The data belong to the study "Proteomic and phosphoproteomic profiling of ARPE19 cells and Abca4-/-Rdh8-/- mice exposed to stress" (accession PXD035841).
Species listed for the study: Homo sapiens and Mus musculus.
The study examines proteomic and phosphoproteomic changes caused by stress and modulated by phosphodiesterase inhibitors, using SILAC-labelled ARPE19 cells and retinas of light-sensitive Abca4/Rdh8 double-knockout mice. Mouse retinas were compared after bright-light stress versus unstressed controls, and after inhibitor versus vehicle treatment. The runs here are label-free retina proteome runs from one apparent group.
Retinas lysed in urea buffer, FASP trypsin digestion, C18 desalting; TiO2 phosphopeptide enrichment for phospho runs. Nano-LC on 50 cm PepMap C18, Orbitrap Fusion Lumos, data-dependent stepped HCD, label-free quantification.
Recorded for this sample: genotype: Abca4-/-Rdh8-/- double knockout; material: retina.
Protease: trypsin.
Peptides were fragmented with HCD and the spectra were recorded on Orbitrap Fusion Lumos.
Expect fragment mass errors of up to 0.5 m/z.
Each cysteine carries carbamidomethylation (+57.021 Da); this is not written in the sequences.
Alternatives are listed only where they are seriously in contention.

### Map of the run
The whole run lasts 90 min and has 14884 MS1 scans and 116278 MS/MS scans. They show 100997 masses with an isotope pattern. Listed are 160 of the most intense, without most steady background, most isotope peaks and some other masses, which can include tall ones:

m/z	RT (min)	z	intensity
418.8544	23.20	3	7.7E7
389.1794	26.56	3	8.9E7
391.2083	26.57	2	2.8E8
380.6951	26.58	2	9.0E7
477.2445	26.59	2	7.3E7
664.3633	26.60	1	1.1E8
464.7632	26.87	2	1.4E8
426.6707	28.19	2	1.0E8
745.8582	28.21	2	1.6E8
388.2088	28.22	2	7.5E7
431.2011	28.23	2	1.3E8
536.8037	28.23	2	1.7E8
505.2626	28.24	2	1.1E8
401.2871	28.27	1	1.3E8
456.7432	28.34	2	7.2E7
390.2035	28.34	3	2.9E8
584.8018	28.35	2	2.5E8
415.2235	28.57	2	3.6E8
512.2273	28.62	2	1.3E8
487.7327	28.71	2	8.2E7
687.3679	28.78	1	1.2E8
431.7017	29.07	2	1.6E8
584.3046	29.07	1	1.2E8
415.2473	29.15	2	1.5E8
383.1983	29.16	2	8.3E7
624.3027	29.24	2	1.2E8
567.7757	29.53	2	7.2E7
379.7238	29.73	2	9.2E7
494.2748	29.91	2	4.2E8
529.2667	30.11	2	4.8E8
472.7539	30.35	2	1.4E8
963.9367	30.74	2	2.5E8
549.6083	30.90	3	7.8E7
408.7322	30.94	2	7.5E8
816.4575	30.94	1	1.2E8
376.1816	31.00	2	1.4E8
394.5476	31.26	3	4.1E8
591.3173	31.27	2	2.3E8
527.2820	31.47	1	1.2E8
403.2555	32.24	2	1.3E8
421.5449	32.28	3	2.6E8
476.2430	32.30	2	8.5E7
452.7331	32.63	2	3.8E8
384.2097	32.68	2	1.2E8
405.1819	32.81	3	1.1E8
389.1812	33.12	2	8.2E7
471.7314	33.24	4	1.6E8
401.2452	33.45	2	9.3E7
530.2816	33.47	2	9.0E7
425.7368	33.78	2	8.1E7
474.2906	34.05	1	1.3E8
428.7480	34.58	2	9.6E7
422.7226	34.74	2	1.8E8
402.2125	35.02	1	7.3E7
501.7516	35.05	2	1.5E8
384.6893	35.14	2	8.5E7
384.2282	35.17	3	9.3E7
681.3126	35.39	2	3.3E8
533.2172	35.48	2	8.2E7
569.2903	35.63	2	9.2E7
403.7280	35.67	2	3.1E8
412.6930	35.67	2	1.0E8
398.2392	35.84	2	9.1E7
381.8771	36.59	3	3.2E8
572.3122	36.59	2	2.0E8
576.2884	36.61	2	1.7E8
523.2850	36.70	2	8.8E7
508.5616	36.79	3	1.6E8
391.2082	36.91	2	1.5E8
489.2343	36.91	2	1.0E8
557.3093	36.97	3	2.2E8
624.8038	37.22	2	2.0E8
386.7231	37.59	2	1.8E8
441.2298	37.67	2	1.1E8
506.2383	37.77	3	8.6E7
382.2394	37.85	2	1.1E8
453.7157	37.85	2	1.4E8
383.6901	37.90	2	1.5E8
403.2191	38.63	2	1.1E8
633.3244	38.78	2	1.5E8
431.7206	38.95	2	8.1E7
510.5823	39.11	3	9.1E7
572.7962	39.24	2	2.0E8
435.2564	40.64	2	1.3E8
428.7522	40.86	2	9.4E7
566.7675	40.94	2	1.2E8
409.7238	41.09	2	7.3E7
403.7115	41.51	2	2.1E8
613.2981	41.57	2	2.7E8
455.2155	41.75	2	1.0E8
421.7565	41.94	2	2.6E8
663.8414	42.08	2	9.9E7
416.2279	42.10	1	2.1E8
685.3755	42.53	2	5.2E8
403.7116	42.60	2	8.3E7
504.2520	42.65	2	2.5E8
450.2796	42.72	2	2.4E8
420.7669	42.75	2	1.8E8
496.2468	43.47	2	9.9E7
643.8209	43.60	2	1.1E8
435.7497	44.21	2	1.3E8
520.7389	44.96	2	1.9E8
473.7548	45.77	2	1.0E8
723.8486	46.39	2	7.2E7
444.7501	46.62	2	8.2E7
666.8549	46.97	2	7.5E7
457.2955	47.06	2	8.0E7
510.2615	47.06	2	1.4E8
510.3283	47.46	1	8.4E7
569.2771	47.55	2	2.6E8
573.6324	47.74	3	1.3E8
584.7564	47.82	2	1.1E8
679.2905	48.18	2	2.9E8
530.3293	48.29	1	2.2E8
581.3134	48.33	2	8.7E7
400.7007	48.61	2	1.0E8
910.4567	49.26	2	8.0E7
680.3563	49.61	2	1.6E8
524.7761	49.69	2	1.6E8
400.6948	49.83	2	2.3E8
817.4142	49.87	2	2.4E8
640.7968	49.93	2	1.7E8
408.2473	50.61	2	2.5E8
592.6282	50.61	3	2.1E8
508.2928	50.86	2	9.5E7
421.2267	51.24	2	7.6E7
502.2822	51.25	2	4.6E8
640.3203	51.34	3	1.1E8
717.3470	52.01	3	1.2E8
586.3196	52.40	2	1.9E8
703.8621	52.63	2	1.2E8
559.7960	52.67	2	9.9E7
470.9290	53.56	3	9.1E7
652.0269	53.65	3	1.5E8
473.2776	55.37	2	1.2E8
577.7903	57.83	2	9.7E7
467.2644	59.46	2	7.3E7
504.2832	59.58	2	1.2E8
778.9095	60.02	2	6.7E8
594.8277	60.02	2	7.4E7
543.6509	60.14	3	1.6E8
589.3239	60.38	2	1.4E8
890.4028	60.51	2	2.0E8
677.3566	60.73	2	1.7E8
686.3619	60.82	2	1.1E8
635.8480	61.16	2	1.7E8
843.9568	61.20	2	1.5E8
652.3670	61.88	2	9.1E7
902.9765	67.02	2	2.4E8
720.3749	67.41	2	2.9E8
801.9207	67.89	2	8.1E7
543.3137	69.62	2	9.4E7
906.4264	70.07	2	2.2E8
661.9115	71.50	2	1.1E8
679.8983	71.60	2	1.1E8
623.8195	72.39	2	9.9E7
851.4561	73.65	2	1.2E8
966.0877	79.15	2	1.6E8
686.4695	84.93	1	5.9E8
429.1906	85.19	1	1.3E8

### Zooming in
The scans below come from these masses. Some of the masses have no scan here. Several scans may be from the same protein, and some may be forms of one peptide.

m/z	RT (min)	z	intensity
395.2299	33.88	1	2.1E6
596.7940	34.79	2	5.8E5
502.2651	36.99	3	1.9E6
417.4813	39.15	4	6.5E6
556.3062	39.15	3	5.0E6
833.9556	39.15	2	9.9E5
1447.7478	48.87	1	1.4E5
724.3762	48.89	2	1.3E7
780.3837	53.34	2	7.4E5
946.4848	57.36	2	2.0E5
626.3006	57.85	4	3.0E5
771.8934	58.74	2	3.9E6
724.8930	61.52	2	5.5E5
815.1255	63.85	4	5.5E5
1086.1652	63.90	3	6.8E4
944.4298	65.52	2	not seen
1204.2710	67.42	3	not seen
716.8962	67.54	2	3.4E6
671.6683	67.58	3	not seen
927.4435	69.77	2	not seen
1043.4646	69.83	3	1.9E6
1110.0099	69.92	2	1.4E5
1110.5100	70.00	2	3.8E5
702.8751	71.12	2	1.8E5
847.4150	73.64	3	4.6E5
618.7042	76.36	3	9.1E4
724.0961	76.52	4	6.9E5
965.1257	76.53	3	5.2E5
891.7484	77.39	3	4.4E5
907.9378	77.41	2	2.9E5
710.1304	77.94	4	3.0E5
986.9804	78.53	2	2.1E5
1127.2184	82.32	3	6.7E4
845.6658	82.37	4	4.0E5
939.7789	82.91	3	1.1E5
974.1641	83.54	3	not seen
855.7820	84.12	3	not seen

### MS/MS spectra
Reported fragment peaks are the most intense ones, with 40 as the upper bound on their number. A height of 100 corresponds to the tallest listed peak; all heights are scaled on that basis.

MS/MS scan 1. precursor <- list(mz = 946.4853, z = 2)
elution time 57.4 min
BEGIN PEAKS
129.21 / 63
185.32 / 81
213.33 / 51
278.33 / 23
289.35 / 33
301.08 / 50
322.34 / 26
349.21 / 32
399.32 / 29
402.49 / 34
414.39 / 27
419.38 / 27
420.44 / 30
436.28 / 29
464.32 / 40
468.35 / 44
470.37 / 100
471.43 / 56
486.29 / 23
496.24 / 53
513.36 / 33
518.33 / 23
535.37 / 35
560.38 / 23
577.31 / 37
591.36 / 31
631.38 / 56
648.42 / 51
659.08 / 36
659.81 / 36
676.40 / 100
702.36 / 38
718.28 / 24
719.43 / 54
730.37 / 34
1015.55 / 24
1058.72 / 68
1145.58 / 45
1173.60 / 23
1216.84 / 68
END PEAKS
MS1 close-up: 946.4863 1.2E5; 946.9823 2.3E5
Ions assigned: 129.21 y1-H2O, 185.32 a2, 213.33 b2, 289.35 y3, 399.32 b4, 420.44 y4, 513.36 b5, 591.36 y5, 676.40 b6, 719.43 y7, 730.37 b7-NH3, 1058.72 y10, 1145.58 y11, 1173.60 b11, 1216.84 y12
ID: LVADNYASPELGAK(carb)MAAK, fairly confident, 90%
From: Retinol-binding protein 3 (Rbp3, P49194)

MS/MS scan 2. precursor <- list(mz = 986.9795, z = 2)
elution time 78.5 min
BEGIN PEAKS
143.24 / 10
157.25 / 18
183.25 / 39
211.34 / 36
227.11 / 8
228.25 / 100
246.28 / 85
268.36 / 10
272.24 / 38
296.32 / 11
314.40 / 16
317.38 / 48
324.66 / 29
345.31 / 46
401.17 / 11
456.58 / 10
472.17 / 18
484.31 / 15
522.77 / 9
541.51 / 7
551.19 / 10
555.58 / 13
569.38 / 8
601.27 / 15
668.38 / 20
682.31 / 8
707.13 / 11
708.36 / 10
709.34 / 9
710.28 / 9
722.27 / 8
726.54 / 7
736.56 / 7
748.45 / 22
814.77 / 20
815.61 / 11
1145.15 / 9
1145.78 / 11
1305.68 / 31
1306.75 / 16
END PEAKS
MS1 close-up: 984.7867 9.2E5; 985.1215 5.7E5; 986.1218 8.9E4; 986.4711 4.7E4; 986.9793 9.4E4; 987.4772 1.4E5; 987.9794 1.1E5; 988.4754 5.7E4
Ions assigned: 157.25 b2-H2O or y1-H2O, 228.25 b3-H2O, 246.28 b3, 272.24 y2, 317.38 a4, 345.31 b4, 401.17 y3, 472.17 y4, 555.58 b6, 601.27 y5, 668.38 b7, 748.45 y6, 1145.78 y9, 1305.68 y10, 1306.75 y10 13C
ID: SSAVPLLCSYFFEAEPR, confident, 99%
From: Retinol-binding protein 3 (Rbp3, P49194)

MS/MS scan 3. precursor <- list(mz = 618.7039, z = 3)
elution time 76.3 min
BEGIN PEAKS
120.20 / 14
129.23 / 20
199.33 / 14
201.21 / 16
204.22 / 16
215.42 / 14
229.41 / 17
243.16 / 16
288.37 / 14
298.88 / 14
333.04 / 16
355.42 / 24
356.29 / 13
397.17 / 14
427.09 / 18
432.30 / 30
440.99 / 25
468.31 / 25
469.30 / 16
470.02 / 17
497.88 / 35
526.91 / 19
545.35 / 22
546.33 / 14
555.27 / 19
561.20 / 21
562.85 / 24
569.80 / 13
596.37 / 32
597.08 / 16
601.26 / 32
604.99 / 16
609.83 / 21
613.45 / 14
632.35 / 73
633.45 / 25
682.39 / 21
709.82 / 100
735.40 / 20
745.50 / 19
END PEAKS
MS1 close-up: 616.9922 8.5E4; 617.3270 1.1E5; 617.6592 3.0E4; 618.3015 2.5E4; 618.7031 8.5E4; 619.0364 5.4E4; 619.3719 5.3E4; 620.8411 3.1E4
Ions assigned: 129.23 y1-H2O, 204.22 y2, 298.88 b5^2, 333.04 y3, 355.42 b3 or b6^2, 432.30 y4, 468.31 b4, 497.88 b9^2, 545.35 y5, 555.27 b10^2, 596.37 b5, 632.35 y6, 633.45 y6 13C, 709.82 b6, 745.50 y7
ID: KLIIQLLDGDLSLVEGK, confident, 99%
From: Interphotoreceptor matrix proteoglycan 1 (Impg1, Q8R1W8)

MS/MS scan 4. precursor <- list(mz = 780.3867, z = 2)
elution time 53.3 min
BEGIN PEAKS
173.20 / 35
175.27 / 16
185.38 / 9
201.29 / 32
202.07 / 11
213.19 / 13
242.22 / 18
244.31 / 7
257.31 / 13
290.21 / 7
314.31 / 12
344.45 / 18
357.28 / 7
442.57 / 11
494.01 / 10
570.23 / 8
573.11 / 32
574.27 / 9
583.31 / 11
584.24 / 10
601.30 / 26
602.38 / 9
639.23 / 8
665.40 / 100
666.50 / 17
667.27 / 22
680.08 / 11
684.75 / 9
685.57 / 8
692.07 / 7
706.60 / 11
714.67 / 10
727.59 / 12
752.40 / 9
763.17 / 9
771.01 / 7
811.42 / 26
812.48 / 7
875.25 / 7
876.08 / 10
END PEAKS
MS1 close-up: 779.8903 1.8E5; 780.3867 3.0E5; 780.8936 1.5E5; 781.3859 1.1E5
Ions assigned: 173.20 a2, 175.27 y1, 201.29 b2, 290.21 y2, 314.31 b3, 665.40 y5, 680.08 y11^2, 771.01 precursor-H2O^2
ID: TVLQQNPIPMM(ox)DR as its M+1 isotope, tentative, 45%; alternatively TVLDQQPIPM(ox)MDR, doubtful, 20%; alternatively TVLQQN(deam)PIPMM(ox)DR, doubtful, 10%; alternatively TVLQQN(deam)PIPM(ox)MDR, doubtful, 10%; alternatively other, doubtful, 15%
From: Rod cGMP-specific 3',5'-cyclic phosphodiesterase subunit alpha (Pde6a, P27664), if the peptide is right

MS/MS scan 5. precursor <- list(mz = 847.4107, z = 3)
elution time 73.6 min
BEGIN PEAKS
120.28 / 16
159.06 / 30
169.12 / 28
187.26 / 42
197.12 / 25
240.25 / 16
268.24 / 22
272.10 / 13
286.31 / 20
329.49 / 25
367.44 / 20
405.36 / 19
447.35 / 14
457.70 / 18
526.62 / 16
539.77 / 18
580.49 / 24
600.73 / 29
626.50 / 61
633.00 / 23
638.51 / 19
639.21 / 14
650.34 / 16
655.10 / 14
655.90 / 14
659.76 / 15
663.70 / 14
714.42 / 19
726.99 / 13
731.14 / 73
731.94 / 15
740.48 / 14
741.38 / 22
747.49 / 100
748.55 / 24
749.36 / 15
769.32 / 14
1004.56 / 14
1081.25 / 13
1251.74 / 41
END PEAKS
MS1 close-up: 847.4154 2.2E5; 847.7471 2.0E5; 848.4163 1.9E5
Ions assigned: 120.28 immonium F, 159.06 immonium W, 240.25 b2-NH3, 272.10 y2, 329.49 y3, 633.00 y12^2, 639.21 b10^2, 650.34 y6, 731.14 y14^2, 747.49 y7, 748.55 y7 13C, 769.32 b12^2, 1004.56 y10
ID: QKEFFDVWPVLM(ox)GEAPAYSGPR, fairly confident, 90%
From: Rod cGMP-specific 3',5'-cyclic phosphodiesterase subunit alpha (Pde6a, P27664)

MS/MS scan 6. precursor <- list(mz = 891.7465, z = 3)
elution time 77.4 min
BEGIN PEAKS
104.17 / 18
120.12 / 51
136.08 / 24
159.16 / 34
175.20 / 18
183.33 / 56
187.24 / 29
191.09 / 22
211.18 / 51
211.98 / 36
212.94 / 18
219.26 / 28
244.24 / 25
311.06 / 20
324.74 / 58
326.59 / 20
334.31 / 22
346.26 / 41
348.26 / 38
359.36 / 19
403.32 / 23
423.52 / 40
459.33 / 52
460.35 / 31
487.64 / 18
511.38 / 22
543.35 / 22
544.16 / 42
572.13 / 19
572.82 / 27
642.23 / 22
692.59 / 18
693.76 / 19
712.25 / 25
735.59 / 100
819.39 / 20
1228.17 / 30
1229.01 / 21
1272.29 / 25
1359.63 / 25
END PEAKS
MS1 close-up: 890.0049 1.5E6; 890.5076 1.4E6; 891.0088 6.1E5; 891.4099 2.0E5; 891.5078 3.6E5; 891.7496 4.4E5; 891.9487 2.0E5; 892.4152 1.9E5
Ions assigned: 104.17 immonium M, 120.12 immonium F, 136.08 immonium Y, 159.16 y3^2, 187.24 y2-NH3, 191.09 a2, 219.26 b2, 348.26 b3-H2O, 511.38 y5
ID: MSFGEIEEDAYQEDLGFSLGHLGK as its M+1 isotope, doubtful, 35%; alternatively other, leaning, 65%
From: U4/U6 small nuclear ribonucleoprotein Prp31 (Prpf31, Q8CCF0), if the peptide is right

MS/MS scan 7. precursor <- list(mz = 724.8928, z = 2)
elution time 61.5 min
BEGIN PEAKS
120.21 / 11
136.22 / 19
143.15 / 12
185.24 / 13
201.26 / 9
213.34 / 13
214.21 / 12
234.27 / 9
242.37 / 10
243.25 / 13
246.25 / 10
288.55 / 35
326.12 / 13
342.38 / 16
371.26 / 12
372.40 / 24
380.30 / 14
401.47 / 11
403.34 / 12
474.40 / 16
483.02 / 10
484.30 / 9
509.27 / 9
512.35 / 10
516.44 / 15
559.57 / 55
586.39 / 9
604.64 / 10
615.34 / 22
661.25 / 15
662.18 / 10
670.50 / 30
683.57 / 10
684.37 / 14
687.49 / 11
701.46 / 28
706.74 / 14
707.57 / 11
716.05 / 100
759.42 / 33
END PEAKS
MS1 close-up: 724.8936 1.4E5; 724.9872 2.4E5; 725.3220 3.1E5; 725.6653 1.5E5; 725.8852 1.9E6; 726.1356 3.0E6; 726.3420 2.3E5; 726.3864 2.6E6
Ions assigned: 242.37 b2, 288.55 y2, 371.26 b3-H2O, 372.40 b3-NH3, 403.34 y3, 516.44 y4, 604.64 y11^2, 615.34 y5, 661.25 y12^2, 716.05 precursor-H2O^2
ID: QLM(ox)GTSSLVLDLR, confident, 99%
From: Retinol-binding protein 3 (Rbp3, P49194)

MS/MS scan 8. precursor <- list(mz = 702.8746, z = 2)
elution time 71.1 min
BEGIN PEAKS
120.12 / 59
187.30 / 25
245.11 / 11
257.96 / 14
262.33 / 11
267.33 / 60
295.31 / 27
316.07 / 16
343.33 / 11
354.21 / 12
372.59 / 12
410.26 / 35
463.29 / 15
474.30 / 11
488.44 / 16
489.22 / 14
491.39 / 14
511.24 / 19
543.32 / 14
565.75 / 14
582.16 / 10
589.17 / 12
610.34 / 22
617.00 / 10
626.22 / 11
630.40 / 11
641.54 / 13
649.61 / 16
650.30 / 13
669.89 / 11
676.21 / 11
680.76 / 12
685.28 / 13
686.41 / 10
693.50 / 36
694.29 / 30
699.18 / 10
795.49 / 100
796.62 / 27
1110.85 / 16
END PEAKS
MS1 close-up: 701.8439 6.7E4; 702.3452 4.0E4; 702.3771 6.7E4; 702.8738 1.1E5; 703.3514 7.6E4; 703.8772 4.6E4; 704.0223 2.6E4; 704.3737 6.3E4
Ions assigned: 262.33 y2, 267.33 a2, 295.31 b2, 410.26 b3, 488.44 y4, 511.24 a4, 610.34 b5, 693.50 precursor-H2O^2, 795.49 y7, 796.62 y7 13C, 1110.85 y10
ID: FFDEAPPILLDK, tentative, 60%; alternatively other, tentative, 40%
From: Retinol-binding protein 3 (Rbp3, P49194), if the peptide is right

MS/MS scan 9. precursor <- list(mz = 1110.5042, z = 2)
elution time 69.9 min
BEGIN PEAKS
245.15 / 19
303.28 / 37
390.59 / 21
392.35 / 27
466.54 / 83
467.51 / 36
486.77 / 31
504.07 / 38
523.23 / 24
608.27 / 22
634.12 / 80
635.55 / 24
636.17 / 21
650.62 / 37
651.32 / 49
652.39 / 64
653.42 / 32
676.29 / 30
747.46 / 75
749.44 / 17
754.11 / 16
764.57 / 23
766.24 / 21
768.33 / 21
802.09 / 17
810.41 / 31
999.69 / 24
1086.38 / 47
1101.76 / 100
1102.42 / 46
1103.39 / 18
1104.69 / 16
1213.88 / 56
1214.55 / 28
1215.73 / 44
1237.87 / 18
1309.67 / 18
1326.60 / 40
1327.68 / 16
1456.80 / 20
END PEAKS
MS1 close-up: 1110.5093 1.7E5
Ions assigned: 504.07 b4, 608.27 y10^2, 635.55 y4-H2O, 651.32 b5, 747.46 b6-NH3, 764.57 b6, 999.69 y8, 1086.38 y9, 1101.76 precursor-H2O^2, 1102.42 precursor-NH3^2, 1214.55 y10, 1309.67 y11-H2O, 1456.80 y12
ID: QMDEFIEIQSSTGTWYQ(deam)R, tentative, 60%; alternatively other, tentative, 40%
From: Synaptic vesicle glycoprotein 2B (Sv2b, Q8BG39), if the peptide is right

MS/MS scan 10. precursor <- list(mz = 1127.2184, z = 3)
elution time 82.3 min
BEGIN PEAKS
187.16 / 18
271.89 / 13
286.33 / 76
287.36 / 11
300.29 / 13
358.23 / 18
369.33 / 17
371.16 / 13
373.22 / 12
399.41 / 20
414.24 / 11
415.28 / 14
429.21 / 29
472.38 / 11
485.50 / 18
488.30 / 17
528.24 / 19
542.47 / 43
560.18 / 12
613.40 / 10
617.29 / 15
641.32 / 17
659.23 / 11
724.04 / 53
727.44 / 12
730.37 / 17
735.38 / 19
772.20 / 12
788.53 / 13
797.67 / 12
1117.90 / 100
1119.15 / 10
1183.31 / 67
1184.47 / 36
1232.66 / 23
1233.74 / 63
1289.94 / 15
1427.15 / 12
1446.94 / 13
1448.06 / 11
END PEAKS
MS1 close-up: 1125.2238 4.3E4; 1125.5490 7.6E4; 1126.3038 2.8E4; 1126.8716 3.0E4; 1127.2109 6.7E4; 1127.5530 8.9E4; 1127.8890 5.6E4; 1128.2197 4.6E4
Ions assigned: 187.16 b2, 286.33 b3, 371.16 y3, 399.41 b4, 528.24 b5, 724.04 y14^2, 735.38 y7, 797.67 y15^2, 1117.90 y21^2, 1183.31 y22^2, 1232.66 y23^2, 1427.15 y26^2, 1446.94 y14, 1448.06 y14 13C
ID: DAVLEDCLVMPDSEIVFPLDMGVVGHVAHSK, fairly confident, 90%
From: Rod cGMP-specific 3',5'-cyclic phosphodiesterase subunit alpha (Pde6a, P27664)

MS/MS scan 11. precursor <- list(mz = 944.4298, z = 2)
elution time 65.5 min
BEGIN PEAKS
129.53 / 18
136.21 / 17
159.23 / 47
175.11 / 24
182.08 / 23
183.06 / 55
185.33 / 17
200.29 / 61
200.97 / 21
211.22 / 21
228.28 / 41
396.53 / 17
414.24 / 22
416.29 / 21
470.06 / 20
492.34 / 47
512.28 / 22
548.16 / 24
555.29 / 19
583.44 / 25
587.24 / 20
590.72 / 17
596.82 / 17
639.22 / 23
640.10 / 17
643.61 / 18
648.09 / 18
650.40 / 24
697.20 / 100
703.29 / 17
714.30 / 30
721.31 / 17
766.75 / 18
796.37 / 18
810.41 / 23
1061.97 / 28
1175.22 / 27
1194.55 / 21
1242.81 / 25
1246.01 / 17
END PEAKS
Ions assigned: 136.21 immonium Y, 159.23 immonium W, 175.11 y1, 200.29 a2, 211.22 b2-NH3, 228.28 b2, 414.24 b3, 492.34 y4, 512.28 b4-NH3, 639.22 y5, 697.20 b6-NH3, 714.30 b6, 721.31 y6-NH3, 810.41 b7-NH3
ID: QVWDNALYCVM(ox)GPYR, confident, 99%
From: Synaptic vesicle glycoprotein 2B (Sv2b, Q8BG39)

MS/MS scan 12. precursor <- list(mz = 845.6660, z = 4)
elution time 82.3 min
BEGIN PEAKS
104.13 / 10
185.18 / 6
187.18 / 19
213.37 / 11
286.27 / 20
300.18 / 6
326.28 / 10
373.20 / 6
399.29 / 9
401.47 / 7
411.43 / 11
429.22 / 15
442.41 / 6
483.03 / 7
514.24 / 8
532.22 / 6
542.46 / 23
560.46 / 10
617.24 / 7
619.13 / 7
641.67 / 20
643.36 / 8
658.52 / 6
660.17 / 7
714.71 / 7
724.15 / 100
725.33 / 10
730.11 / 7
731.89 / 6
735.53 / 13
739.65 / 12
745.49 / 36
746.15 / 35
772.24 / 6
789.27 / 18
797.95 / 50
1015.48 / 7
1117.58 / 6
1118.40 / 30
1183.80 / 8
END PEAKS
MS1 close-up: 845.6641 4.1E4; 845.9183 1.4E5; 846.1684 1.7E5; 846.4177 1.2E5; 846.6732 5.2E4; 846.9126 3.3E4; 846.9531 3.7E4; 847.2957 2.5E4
The same neutral mass as scan 10, at another charge and at about the same time. The peaks in common include that scan's b2, b3, b4, y7, y14^2 and y21^2.
Ions assigned: 104.13 immonium M, 187.18 b2, 286.27 b3, 399.29 b4, 442.41 y4, 532.22 y15^3, 619.13 y12^2, 643.36 b6, 724.15 y14^2, 735.53 y7, 745.49 y21^3, 789.27 y22^3 or y15-NH3^2, 1015.48 b9, 1117.58 y21^2
ID: DAVLEDCLVMPDSEIVFPLDMGVVGHVAHSK, fairly confident, 90%
From: Rod cGMP-specific 3',5'-cyclic phosphodiesterase subunit alpha (Pde6a, P27664)

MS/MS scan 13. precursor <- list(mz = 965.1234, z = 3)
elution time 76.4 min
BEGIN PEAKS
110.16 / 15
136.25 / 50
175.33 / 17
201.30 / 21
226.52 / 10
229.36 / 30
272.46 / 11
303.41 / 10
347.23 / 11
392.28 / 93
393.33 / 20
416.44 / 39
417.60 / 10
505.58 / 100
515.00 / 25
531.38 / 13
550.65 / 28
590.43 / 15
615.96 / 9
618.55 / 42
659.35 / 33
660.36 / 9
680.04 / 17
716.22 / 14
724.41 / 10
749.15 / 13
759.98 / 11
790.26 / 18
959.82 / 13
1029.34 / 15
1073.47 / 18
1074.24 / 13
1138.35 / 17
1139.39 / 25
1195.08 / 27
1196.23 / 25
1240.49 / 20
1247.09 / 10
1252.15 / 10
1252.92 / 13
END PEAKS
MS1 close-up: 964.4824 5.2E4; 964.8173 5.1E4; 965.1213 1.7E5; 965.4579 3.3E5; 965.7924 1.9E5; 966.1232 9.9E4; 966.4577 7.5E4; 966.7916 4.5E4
Ions assigned: 110.16 immonium H, 136.25 immonium Y, 175.33 y1, 201.30 a2, 229.36 b2, 303.41 y2, 392.28 b3, 393.33 b3 13C, 416.44 y3, 417.60 y3 13C, 505.58 b4, 515.00 y8^2, 531.38 y4, 550.65 y9^2, 590.43 a5, 618.55 b5, 659.35 y5, 660.36 y5 13C, 680.04 b13-H2O^2, 1073.47 y20^2, 1195.08 y22^2
ID: DLYILMSHTSGSAAEAFAHTMQDLQR, confident, 99%
From: Retinol-binding protein 3 (Rbp3, P49194)

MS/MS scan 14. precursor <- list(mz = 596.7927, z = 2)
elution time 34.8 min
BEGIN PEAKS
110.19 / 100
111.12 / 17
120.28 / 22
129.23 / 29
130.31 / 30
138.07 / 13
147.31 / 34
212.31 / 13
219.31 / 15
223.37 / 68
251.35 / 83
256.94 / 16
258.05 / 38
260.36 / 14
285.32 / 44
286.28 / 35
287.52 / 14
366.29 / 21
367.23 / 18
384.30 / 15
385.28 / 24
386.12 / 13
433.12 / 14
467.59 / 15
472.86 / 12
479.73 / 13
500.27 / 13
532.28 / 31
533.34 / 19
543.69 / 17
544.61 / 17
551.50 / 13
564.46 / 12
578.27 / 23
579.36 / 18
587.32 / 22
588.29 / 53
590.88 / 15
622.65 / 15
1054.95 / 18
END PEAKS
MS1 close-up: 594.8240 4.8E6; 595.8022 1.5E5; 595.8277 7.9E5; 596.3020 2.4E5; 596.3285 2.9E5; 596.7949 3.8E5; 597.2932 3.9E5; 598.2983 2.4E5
Ions assigned: 120.28 immonium F, 129.23 y1-H2O, 147.31 y1, 223.37 a2, 251.35 b2, 260.36 y2, 551.50 y5
ID: HLGSSCGSFIK, fairly confident, 90%
From: Steroid hormone receptor ERR2 (Esrrb, Q61539)

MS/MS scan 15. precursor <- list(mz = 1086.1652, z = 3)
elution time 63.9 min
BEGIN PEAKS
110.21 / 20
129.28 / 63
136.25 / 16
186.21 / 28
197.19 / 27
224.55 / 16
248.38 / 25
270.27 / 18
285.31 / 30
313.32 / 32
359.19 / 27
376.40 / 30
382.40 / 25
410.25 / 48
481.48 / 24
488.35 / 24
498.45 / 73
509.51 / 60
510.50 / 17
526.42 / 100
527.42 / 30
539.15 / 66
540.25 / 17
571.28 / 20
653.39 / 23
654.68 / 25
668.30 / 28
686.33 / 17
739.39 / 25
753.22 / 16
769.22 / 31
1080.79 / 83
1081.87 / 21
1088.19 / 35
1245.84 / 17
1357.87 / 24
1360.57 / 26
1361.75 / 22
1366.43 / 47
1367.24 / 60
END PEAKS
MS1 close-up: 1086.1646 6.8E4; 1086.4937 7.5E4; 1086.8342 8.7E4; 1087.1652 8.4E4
Ions assigned: 110.21 immonium H, 129.28 y1-H2O, 136.25 immonium Y, 248.38 y2, 270.27 y4^2, 285.31 a3, 313.32 b3, 359.19 y3-NH3, 376.40 y3, 410.25 b4-NH3, 526.42 b5, 527.42 b5 13C, 539.15 y4, 540.25 y4 13C, 668.30 y5, 739.39 b13^2, 769.22 y6, 1357.87 y11, 1366.43 y22^2
ID: KIANVPNTEEDEHFCDFVDNLTEYQTK, fairly confident, 90%
From: Rod cGMP-specific 3',5'-cyclic phosphodiesterase subunit alpha (Pde6a, P27664)

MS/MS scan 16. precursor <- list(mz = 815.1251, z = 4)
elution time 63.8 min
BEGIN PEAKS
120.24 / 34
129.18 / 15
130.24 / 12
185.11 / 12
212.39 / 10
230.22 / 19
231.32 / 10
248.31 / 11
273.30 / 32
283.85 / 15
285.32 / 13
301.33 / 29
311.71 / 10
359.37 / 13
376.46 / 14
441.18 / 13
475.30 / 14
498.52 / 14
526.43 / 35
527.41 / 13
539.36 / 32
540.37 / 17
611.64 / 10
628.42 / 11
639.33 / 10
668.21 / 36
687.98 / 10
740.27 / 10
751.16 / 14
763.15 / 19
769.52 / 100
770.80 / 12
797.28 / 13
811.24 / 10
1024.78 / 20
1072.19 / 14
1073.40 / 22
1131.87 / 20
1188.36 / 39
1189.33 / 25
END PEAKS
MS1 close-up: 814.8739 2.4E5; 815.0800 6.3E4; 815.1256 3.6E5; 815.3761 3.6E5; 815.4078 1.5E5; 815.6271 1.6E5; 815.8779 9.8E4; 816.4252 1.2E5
Ions assigned: 120.24 immonium F, 129.18 y1-H2O, 230.22 y2-H2O, 248.31 y2, 285.32 a3, 359.37 y3-NH3, 376.46 y3, 526.43 b5, 527.41 b5 13C, 539.36 y4, 668.21 y5, 769.52 y6, 1072.19 y17-H2O^2, 1073.40 b18^2, 1188.36 b20^2
ID: KIANVPNTEEDEHFCDFVDNLTEYQTK as its M+1 isotope, leaning, 70%; alternatively KIANVPN(deam)TEEDEHFCDFVDNLTEYQTK, doubtful, 10%; alternatively other, doubtful, 20%
From: Rod cGMP-specific 3',5'-cyclic phosphodiesterase subunit alpha (Pde6a, P27664), if the peptide is right

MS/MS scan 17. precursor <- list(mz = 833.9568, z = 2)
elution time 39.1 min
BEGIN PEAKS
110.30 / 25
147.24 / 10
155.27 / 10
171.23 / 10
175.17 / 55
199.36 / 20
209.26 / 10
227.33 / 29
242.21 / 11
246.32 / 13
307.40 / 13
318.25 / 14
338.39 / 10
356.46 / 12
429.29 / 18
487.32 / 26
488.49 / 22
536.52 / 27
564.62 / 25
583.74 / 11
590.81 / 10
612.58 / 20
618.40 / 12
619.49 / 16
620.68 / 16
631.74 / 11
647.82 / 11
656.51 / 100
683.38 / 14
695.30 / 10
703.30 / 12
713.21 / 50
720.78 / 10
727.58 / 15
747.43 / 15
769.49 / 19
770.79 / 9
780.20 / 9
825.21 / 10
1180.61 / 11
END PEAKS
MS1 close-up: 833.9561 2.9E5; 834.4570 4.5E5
Ions assigned: 110.30 immonium H, 175.17 y1, 199.36 a2, 209.26 b2-H2O, 227.33 b2, 338.39 b3-H2O, 356.46 b3, 487.32 y4, 536.52 a5, 564.62 b5, 656.51 y11^2, 713.21 y6, 727.58 b6, 825.21 precursor-H2O^2, 1180.61 b10
ID: LLEAHYARPEIAQR, confident, 99%
From: Retinol-binding protein 3 (Rbp3, P49194)

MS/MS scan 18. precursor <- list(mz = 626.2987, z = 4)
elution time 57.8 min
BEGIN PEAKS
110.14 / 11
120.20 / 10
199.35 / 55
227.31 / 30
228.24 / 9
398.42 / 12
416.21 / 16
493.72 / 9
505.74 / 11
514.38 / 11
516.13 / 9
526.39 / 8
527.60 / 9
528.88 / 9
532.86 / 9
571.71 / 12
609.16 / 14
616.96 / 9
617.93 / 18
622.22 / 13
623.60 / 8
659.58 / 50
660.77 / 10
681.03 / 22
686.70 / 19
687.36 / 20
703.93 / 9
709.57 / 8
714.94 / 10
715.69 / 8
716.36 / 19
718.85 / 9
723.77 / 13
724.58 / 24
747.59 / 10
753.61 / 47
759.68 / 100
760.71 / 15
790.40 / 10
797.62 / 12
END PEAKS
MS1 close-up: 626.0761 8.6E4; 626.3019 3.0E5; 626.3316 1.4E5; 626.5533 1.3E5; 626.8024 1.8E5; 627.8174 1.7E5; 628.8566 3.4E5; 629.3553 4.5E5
Ions assigned: 110.14 immonium H, 120.20 immonium F, 199.35 a2, 227.31 b2, 398.42 y3-H2O, 416.21 y3, 514.38 y4-NH3, 528.88 b11^2, 622.22 precursor-H2O^4, 659.58 y5 or y11^2, 759.68 y13^2 or y21^3, 790.40 y6
ID: ILMSHTSGSAAEAFAHTMQDLQR, fairly confident, 85%; alternatively other, doubtful, 15%
From: Retinol-binding protein 3 (Rbp3, P49194)

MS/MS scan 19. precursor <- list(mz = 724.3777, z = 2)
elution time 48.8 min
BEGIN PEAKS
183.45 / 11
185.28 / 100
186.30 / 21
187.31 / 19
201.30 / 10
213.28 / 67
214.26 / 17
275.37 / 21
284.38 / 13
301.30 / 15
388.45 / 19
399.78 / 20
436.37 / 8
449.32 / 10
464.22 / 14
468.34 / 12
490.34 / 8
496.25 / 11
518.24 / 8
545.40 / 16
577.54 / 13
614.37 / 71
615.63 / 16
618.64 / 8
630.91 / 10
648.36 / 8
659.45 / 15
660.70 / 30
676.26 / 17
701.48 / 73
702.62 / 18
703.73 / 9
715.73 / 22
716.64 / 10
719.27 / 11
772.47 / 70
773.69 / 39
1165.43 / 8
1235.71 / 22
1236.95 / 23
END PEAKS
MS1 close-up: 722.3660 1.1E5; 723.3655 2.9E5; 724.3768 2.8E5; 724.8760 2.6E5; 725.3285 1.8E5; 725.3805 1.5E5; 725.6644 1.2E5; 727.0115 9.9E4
Against scan 1, this peptide measures about 444.22 Da lighter. The peaks in common include scan 1's b2 and b6. Moved by the same mass: that scan's y7 to 275.37 (y3 here), y10 to 614.37 (y6 here), y11 to 701.48 (y7 here), y12 to 772.47 (y8 here).
Ions assigned: 185.28 a2, 201.30 y2-NH3, 213.28 b2, 275.37 y3, 284.38 b3, 388.45 y4, 468.34 y9^2, 496.25 b5-NH3, 614.37 y6, 618.64 y12^2, 648.36 a6, 659.45 b6-NH3, 676.26 b6, 701.48 y7, 702.62 y7 13C, 715.73 precursor-H2O^2, 772.47 y8, 1235.71 y12
ID: LVADNYASPELGAK, confident, 99%
From: Retinol-binding protein 3 (Rbp3, P49194)

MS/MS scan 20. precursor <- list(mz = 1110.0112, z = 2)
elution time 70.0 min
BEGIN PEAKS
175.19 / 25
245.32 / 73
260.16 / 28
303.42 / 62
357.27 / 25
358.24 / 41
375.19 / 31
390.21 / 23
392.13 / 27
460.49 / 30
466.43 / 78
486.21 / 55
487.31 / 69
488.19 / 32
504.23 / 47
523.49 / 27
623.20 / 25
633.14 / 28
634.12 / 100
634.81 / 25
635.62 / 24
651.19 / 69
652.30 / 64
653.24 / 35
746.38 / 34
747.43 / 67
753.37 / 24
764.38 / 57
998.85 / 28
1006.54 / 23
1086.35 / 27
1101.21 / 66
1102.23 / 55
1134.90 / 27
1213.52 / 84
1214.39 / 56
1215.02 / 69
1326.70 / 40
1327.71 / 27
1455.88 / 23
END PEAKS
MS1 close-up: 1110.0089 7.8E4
Ions assigned: 175.19 y1, 260.16 b2, 303.42 y2, 357.27 b3-H2O, 358.24 b3-NH3, 375.19 b3, 466.43 y3, 486.21 b4-H2O, 504.23 b4, 623.20 a5, 633.14 b5-H2O, 651.19 b5, 746.38 b6-H2O, 747.43 b6-NH3, 753.37 y5, 764.38 b6, 1006.54 b8, 1101.21 precursor-H2O^2, 1213.52 y10, 1214.39 y10 13C, 1326.70 y11, 1327.71 y11 13C, 1455.88 y12
ID: QMDEFIEIQSSTGTWYQR, confident, 99%
From: Synaptic vesicle glycoprotein 2B (Sv2b, Q8BG39)

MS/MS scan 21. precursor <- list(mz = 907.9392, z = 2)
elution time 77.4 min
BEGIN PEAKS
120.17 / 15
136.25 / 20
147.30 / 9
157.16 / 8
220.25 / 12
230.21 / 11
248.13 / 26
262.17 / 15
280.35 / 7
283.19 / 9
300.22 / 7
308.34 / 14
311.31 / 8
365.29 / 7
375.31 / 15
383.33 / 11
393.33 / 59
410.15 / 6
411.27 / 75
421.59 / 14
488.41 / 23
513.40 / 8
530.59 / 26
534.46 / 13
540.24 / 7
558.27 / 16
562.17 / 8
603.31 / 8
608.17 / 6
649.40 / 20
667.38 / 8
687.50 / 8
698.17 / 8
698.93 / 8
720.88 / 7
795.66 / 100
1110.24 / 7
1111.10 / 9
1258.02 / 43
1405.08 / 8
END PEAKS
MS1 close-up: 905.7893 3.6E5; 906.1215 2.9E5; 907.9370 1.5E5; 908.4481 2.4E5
Ions assigned: 120.17 immonium F, 136.25 immonium Y, 147.30 y1, 220.25 a2, 230.21 b2-H2O, 248.13 b2, 262.17 y2, 375.31 y3, 383.33 a3, 393.33 b3-H2O, 411.27 b3, 488.41 y4, 540.24 b4-H2O, 558.27 b4, 687.50 b5-H2O, 795.66 y7, 1258.02 y11, 1405.08 y12
ID: CSYFFDEAPPILLDK, confident, 99%
From: Retinol-binding protein 3 (Rbp3, P49194)

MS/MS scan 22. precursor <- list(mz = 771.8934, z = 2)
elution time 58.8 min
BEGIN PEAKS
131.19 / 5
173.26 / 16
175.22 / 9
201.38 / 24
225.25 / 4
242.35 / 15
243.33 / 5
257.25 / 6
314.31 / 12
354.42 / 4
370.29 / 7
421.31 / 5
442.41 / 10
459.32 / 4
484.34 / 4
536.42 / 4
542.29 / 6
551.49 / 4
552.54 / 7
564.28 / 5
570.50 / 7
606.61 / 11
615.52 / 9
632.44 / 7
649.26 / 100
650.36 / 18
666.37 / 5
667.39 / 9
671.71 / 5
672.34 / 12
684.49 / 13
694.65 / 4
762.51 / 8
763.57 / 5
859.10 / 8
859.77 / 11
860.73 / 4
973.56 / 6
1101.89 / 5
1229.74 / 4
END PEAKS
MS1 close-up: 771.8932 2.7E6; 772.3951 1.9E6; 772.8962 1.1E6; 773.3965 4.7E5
Ions assigned: 173.26 a2, 175.22 y1, 201.38 b2, 314.31 b3, 421.31 y3, 442.41 b4, 551.49 y9^2, 570.50 b5, 606.61 y10-H2O^2, 615.52 y10^2, 632.44 y5-NH3, 649.26 y5, 650.36 y5 13C, 666.37 b6-H2O, 667.39 b6-NH3, 684.49 b6, 762.51 y6, 973.56 y8, 1229.74 y10
ID: TVLQQNPIPMMDR, confident, 99%
From: Rod cGMP-specific 3',5'-cyclic phosphodiesterase subunit alpha (Pde6a, P27664)

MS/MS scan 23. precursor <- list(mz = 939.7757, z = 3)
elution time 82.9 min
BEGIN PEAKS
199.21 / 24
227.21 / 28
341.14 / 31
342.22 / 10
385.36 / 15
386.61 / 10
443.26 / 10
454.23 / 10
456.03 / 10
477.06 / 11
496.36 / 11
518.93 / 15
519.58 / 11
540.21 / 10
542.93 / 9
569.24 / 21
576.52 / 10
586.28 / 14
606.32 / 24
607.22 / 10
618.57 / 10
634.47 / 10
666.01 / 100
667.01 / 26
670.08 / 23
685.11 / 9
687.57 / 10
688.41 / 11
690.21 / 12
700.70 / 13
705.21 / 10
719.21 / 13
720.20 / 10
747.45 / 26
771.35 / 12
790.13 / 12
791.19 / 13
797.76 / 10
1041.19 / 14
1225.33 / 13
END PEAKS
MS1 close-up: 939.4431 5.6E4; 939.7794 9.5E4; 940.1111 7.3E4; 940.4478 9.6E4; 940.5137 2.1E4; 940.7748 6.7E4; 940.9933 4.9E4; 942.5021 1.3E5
Ions assigned: 199.21 a2, 227.21 b2, 477.06 y4, 569.24 b5, 606.32 y5, 607.22 y5 13C, 719.21 y6 or y13^2, 790.13 y7
ID: ILLDNYCFPENLMGM(ox)QAAIEQAMK as its M+1 isotope, leaning, 75%; alternatively ILLDNYCFPEN(deam)LMGM(ox)QAAIEQAMK, doubtful, 5%; alternatively other, doubtful, 20%
From: Retinol-binding protein 3 (Rbp3, P49194), if the peptide is right

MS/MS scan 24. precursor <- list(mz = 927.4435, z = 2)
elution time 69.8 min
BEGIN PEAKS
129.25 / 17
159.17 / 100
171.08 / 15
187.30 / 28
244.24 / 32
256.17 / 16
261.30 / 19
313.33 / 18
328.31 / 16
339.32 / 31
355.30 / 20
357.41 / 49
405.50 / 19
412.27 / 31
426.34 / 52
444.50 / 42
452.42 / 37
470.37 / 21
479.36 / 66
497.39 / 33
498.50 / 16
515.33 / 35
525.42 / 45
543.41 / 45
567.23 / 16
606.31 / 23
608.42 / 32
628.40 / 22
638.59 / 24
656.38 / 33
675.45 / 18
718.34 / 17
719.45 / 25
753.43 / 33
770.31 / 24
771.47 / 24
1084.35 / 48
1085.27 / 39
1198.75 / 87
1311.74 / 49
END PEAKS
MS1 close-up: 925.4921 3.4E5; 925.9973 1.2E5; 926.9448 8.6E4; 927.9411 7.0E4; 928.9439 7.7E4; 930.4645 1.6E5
Ions assigned: 129.25 y1-H2O, 159.17 immonium W, 171.08 b2, 261.30 y2, 339.32 b3-H2O, 357.41 b3, 426.34 b4-H2O, 444.50 b4, 479.36 y4, 525.42 b5-H2O, 543.41 b5, 608.42 y5, 628.40 a6, 638.59 b6-H2O, 656.38 b6 or y11^2, 753.43 b7-NH3 or y6-H2O, 770.31 b7, 771.47 y6, 1084.35 y9, 1085.27 y9 13C, 1198.75 y10, 1311.74 y11
ID: LGWSVLNPDTYESMNK, confident, 99%
From: Rod cGMP-specific 3',5'-cyclic phosphodiesterase subunit alpha (Pde6a, P27664)

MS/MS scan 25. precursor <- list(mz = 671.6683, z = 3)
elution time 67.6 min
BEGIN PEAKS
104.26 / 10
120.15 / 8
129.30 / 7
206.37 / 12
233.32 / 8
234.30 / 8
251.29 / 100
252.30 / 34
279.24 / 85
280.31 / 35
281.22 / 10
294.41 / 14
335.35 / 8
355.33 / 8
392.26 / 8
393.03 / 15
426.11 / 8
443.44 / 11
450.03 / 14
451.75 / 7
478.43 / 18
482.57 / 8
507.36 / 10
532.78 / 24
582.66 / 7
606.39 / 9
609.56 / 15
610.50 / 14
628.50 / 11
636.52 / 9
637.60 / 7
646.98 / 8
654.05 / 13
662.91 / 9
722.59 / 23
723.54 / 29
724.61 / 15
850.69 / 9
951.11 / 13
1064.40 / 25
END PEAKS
Ions assigned: 104.26 immonium M, 120.15 immonium F, 129.30 y1-H2O, 294.41 y2, 426.11 y7^2, 478.43 y4, 482.57 y8^2, 582.66 b11^2, 609.56 y5, 628.50 b6-H2O, 722.59 y6, 850.69 y7
ID: KEEDGSSSTEIQLMAIFK, confident, 99%
From: Interphotoreceptor matrix proteoglycan 1 (Impg1, Q8R1W8)

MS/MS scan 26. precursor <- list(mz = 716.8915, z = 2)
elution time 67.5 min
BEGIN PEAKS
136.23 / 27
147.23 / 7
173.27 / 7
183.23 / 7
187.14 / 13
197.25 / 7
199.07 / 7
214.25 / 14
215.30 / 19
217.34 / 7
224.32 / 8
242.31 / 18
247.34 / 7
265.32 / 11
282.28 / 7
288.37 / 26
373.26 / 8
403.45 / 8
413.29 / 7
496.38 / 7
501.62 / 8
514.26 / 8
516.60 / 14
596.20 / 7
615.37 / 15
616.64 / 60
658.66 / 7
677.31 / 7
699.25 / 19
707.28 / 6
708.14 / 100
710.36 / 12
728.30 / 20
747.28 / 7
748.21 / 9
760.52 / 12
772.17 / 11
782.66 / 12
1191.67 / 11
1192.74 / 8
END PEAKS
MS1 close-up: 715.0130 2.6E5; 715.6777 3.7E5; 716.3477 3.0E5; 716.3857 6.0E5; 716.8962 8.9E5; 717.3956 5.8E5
Relative to scan 7, this peptide measures about 16.00 Da lighter. The peaks in common include scan 7's b2, y2, y3, y4 and y5.
Ions assigned: 214.25 a2, 224.32 b2-H2O, 242.31 b2, 288.37 y2, 373.26 b3, 403.45 y3, 413.29 b4-NH3, 514.26 b5-NH3, 516.60 y4, 615.37 y5, 677.31 a7, 708.14 precursor-H2O^2, 728.30 y6, 1191.67 y11, 1192.74 y11 13C
ID: QLMGTSSLVLDLR, fairly confident, 90%
From: Retinol-binding protein 3 (Rbp3, P49194)

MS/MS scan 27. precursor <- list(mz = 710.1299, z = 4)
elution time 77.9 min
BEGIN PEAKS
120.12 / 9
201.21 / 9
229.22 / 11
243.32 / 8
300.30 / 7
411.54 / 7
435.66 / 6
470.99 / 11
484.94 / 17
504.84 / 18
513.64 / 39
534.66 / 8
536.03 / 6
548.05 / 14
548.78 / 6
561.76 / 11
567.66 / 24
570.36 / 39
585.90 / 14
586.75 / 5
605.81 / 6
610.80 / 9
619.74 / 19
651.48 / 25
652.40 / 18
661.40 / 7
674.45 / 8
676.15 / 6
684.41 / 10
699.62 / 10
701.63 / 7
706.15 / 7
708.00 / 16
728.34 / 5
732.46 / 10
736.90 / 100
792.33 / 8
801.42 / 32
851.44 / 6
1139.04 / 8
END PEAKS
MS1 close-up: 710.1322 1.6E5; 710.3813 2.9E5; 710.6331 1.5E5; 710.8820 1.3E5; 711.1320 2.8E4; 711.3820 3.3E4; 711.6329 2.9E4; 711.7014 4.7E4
Ions assigned: nothing assigned
ID: none found

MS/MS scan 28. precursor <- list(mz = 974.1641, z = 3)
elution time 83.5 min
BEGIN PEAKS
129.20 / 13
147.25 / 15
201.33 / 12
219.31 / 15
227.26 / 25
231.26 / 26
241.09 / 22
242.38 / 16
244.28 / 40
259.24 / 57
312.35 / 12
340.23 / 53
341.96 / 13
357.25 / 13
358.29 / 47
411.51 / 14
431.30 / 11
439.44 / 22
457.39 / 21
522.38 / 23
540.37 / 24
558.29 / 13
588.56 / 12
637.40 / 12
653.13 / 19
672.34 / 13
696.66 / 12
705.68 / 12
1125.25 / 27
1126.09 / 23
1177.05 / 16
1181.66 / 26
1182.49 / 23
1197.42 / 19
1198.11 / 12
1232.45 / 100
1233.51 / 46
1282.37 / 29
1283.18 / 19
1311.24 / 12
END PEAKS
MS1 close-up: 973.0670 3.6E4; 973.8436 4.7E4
Ions assigned: 129.20 y1-H2O, 147.25 y1, 227.26 y2-NH3, 231.26 a2, 244.28 y2, 259.24 b2, 340.23 b3-H2O, 357.25 y3, 358.29 b3, 439.44 b4-H2O, 457.39 b4, 540.37 b5-H2O or y9^2, 558.29 b5, 653.13 y11^2, 1232.45 y21^2, 1282.37 y22^2
ID: EEVVTIDTWMQ(deam)GLLKPTCLYGQLPK, tentative, 45%; alternatively EEVVTIDTWMQGLLKPTCLYGQLPK as its M+1 isotope, tentative, 40%; alternatively other, doubtful, 15%
From: Glutathione S-transferase P 1 (Gstp1, P19157) (or a close relative)

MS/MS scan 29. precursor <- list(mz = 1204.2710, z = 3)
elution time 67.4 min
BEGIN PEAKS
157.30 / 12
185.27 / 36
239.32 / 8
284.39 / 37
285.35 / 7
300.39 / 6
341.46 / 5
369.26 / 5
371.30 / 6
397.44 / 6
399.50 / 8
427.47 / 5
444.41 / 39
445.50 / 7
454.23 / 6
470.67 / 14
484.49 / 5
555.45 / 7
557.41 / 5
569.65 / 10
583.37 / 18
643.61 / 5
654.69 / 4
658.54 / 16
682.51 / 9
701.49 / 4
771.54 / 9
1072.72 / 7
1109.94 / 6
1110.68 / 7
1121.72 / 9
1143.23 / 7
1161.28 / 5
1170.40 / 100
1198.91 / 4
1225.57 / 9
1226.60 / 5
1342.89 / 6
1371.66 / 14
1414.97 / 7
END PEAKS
Ions assigned: 157.30 a2 or y1-H2O, 185.27 b2, 284.39 b3, 397.44 b4, 444.41 y4, 445.50 y4 13C, 555.45 a6, 557.41 y5, 583.37 b6, 643.61 y11^2, 658.54 y6, 682.51 b7, 771.54 y7, 1109.94 y30^3, 1121.72 y19^2, 1143.23 y31^3, 1161.28 y20-H2O^2, 1170.40 y20^2, 1225.57 y21-H2O^2 or y21-NH3^2, 1342.89 y23^2, 1414.97 y25^2
ID: ALVIGEVTSGGCQPPQ(deam)TYHVDDTHLYITIPTAR, tentative, 60%; alternatively ALVIGEVTSGGCQPPQTYHVDDTHLYITIPTAR as its M+1 isotope, doubtful, 10%; alternatively other, doubtful, 30%
From: Retinol-binding protein 3 (Rbp3, P49194), if the peptide is right

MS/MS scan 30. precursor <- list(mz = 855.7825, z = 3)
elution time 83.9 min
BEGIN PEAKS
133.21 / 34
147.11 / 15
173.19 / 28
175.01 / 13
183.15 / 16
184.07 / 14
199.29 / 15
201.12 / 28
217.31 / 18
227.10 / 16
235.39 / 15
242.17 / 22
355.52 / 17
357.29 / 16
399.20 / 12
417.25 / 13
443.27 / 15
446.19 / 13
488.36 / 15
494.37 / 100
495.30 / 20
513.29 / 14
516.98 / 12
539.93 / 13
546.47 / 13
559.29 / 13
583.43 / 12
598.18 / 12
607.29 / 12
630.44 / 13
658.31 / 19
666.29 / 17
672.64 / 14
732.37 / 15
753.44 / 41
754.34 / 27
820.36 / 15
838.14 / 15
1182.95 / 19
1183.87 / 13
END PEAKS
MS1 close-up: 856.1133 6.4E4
Ions assigned: 147.11 y1, 173.19 a2, 183.15 b2-H2O, 199.29 y3^2, 201.12 b2, 242.17 y2-H2O, 399.20 b4-H2O, 417.25 b4, 446.19 a5 or y12^3, 494.37 y4, 495.30 y4 13C, 658.31 b7, 666.29 y6, 732.37 y14^2, 753.44 y7, 1182.95 y23^2
ID: VTSEGALAEMLGADLQILSGDPHLK, fairly confident, 90%
From: Retinol-binding protein 3 (Rbp3, P49194)

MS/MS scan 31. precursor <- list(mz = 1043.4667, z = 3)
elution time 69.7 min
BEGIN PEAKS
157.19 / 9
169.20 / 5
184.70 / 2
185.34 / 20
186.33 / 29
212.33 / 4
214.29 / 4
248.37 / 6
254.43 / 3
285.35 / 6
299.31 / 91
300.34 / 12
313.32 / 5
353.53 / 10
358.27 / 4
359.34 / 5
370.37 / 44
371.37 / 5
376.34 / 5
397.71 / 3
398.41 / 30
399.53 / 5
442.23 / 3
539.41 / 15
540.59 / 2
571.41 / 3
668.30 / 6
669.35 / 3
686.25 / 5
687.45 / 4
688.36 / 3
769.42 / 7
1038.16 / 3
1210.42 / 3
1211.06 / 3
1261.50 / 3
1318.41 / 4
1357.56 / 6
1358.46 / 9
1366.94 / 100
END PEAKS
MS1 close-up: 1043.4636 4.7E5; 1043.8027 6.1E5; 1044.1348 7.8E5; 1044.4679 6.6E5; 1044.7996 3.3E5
Relative to scan 15, the neutral mass is about 128.10 Da lighter. Recurring here: that scan's y2, y3, y4, y5 and y6. Shifted by that mass: that scan's b3 to 185.34 (b2 here), b5 to 398.41 (b4 here).
Ions assigned: 157.19 a2, 185.34 b2, 248.37 y2, 299.31 b3, 358.27 y3-H2O, 359.34 y3-NH3, 370.37 a4, 376.34 y3, 398.41 b4, 399.53 b4 13C, 539.41 y4, 540.59 y4 13C, 668.30 y5, 669.35 y5 13C, 769.42 y6
ID: IANVPNTEEDEHFCDFVDNLTEYQTK, fairly confident, 90%
From: Rod cGMP-specific 3',5'-cyclic phosphodiesterase subunit alpha (Pde6a, P27664)

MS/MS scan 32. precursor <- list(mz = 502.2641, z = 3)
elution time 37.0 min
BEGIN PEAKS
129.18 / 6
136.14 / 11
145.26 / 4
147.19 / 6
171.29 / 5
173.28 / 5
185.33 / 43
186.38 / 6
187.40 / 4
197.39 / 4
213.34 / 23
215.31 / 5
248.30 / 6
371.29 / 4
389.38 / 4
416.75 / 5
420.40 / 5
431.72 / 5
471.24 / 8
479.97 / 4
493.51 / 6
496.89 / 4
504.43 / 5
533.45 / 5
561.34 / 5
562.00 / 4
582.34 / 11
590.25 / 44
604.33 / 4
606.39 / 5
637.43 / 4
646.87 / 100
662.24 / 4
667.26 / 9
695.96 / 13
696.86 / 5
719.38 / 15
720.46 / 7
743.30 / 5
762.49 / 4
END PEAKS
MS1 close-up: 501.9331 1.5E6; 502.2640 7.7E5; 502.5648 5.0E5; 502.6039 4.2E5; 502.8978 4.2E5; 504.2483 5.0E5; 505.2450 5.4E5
Ions assigned: 129.18 y1-H2O, 136.14 immonium Y, 147.19 y1, 185.33 a2, 213.34 b2, 248.30 y2, 420.40 y4, 471.24 y9-H2O^2, 562.00 y10^2, 590.25 y11^2, 606.39 y6, 646.87 y12^2, 762.49 b7
ID: IVIGYQ(deam)SHADTATK, tentative, 55%; alternatively IVIGYQSHADTATK as its M+1 isotope, doubtful, 30%; alternatively other, doubtful, 15%
From: Eukaryotic translation initiation factor 4E (Eif4e, P63073)

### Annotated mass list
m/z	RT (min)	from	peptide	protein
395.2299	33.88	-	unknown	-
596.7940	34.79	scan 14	HLGSSCGSFIK	Esrrb
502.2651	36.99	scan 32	IVIGYQ(deam)SHADTATK (uncertain)	Eif4e
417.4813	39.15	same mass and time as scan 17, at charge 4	LLEAHYARPEIAQR	Rbp3
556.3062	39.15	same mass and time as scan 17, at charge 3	LLEAHYARPEIAQR	Rbp3
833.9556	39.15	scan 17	LLEAHYARPEIAQR	Rbp3
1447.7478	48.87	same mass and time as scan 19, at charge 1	LVADNYASPELGAK	Rbp3
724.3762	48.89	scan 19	LVADNYASPELGAK	Rbp3
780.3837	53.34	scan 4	TVLQQNPIPMM(ox)DR as its M+1 isotope (only a guess)	Pde6a, if the peptide is right
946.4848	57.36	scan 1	LVADNYASPELGAK(carb)MAAK	Rbp3
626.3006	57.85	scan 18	ILMSHTSGSAAEAFAHTMQDLQR	Rbp3
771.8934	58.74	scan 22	TVLQQNPIPMMDR	Pde6a
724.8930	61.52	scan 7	QLM(ox)GTSSLVLDLR	Rbp3
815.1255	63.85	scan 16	KIANVPNTEEDEHFCDFVDNLTEYQTK as its M+1 isotope (uncertain)	Pde6a, if the peptide is right
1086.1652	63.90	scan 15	KIANVPNTEEDEHFCDFVDNLTEYQTK	Pde6a
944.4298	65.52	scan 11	QVWDNALYCVM(ox)GPYR	Sv2b
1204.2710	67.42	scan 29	ALVIGEVTSGGCQPPQ(deam)TYHVDDTHLYITIPTAR (uncertain)	Rbp3, if the peptide is right
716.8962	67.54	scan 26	QLMGTSSLVLDLR	Rbp3
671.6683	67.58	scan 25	KEEDGSSSTEIQLMAIFK	Impg1
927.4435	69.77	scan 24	LGWSVLNPDTYESMNK	Pde6a
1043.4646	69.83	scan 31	IANVPNTEEDEHFCDFVDNLTEYQTK	Pde6a
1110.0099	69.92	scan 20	QMDEFIEIQSSTGTWYQR	Sv2b
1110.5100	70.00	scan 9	QMDEFIEIQSSTGTWYQ(deam)R (uncertain)	Sv2b, if the peptide is right
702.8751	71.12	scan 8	FFDEAPPILLDK (uncertain)	Rbp3, if the peptide is right
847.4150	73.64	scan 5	QKEFFDVWPVLM(ox)GEAPAYSGPR	Pde6a
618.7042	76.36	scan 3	KLIIQLLDGDLSLVEGK	Impg1
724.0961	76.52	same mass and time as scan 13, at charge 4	DLYILMSHTSGSAAEAFAHTMQDLQR	Rbp3
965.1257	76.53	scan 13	DLYILMSHTSGSAAEAFAHTMQDLQR	Rbp3
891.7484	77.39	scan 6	MSFGEIEEDAYQEDLGFSLGHLGK as its M+1 isotope (only a guess)	Prpf31, if the peptide is right
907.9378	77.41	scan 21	CSYFFDEAPPILLDK	Rbp3
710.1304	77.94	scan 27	unknown	-
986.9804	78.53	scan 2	SSAVPLLCSYFFEAEPR	Rbp3
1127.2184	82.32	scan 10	DAVLEDCLVMPDSEIVFPLDMGVVGHVAHSK	Pde6a
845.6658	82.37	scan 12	DAVLEDCLVMPDSEIVFPLDMGVVGHVAHSK	Pde6a
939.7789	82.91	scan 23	ILLDNYCFPENLMGM(ox)QAAIEQAMK as its M+1 isotope (uncertain)	Rbp3, if the peptide is right
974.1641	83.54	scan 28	EEVVTIDTWMQ(deam)GLLKPTCLYGQLPK (uncertain)	Gstp1 (or a close relative)
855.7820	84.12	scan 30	VTSEGALAEMLGADLQILSGDPHLK	Rbp3

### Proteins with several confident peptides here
- Scans 1, 2, 7, 13, 17, 18, 19, 21, 26 and 30: 9 peptides of Retinol-binding protein 3 (Rbp3, P49194). These scans cover residues 158-170, 644-657, 788-804, 837-862, 945-962, 973-997 and 1094-1108 of its 1234 residues. Scans 8, 23 and 29 may belong here too.
- Scans 3 and 25: 2 peptides of Interphotoreceptor matrix proteoglycan 1 (Impg1, Q8R1W8). These scans cover residues 295-312 and 359-375 of its 798 residues.
- Scans 5, 10, 12, 15, 22, 24 and 31: 6 peptides of Rod cGMP-specific 3',5'-cyclic phosphodiesterase subunit alpha (Pde6a, P27664). These scans cover residues 118-175, 285-306, 427-442 and 751-763 of its 859 residues. Scans 4 and 16 may belong here too.
- Scans 11 and 20: 2 peptides of Synaptic vesicle glycoprotein 2B (Sv2b, Q8BG39). These scans cover residues 345-362 and 373-387 of its 683 residues. Scan 9 may belong here too.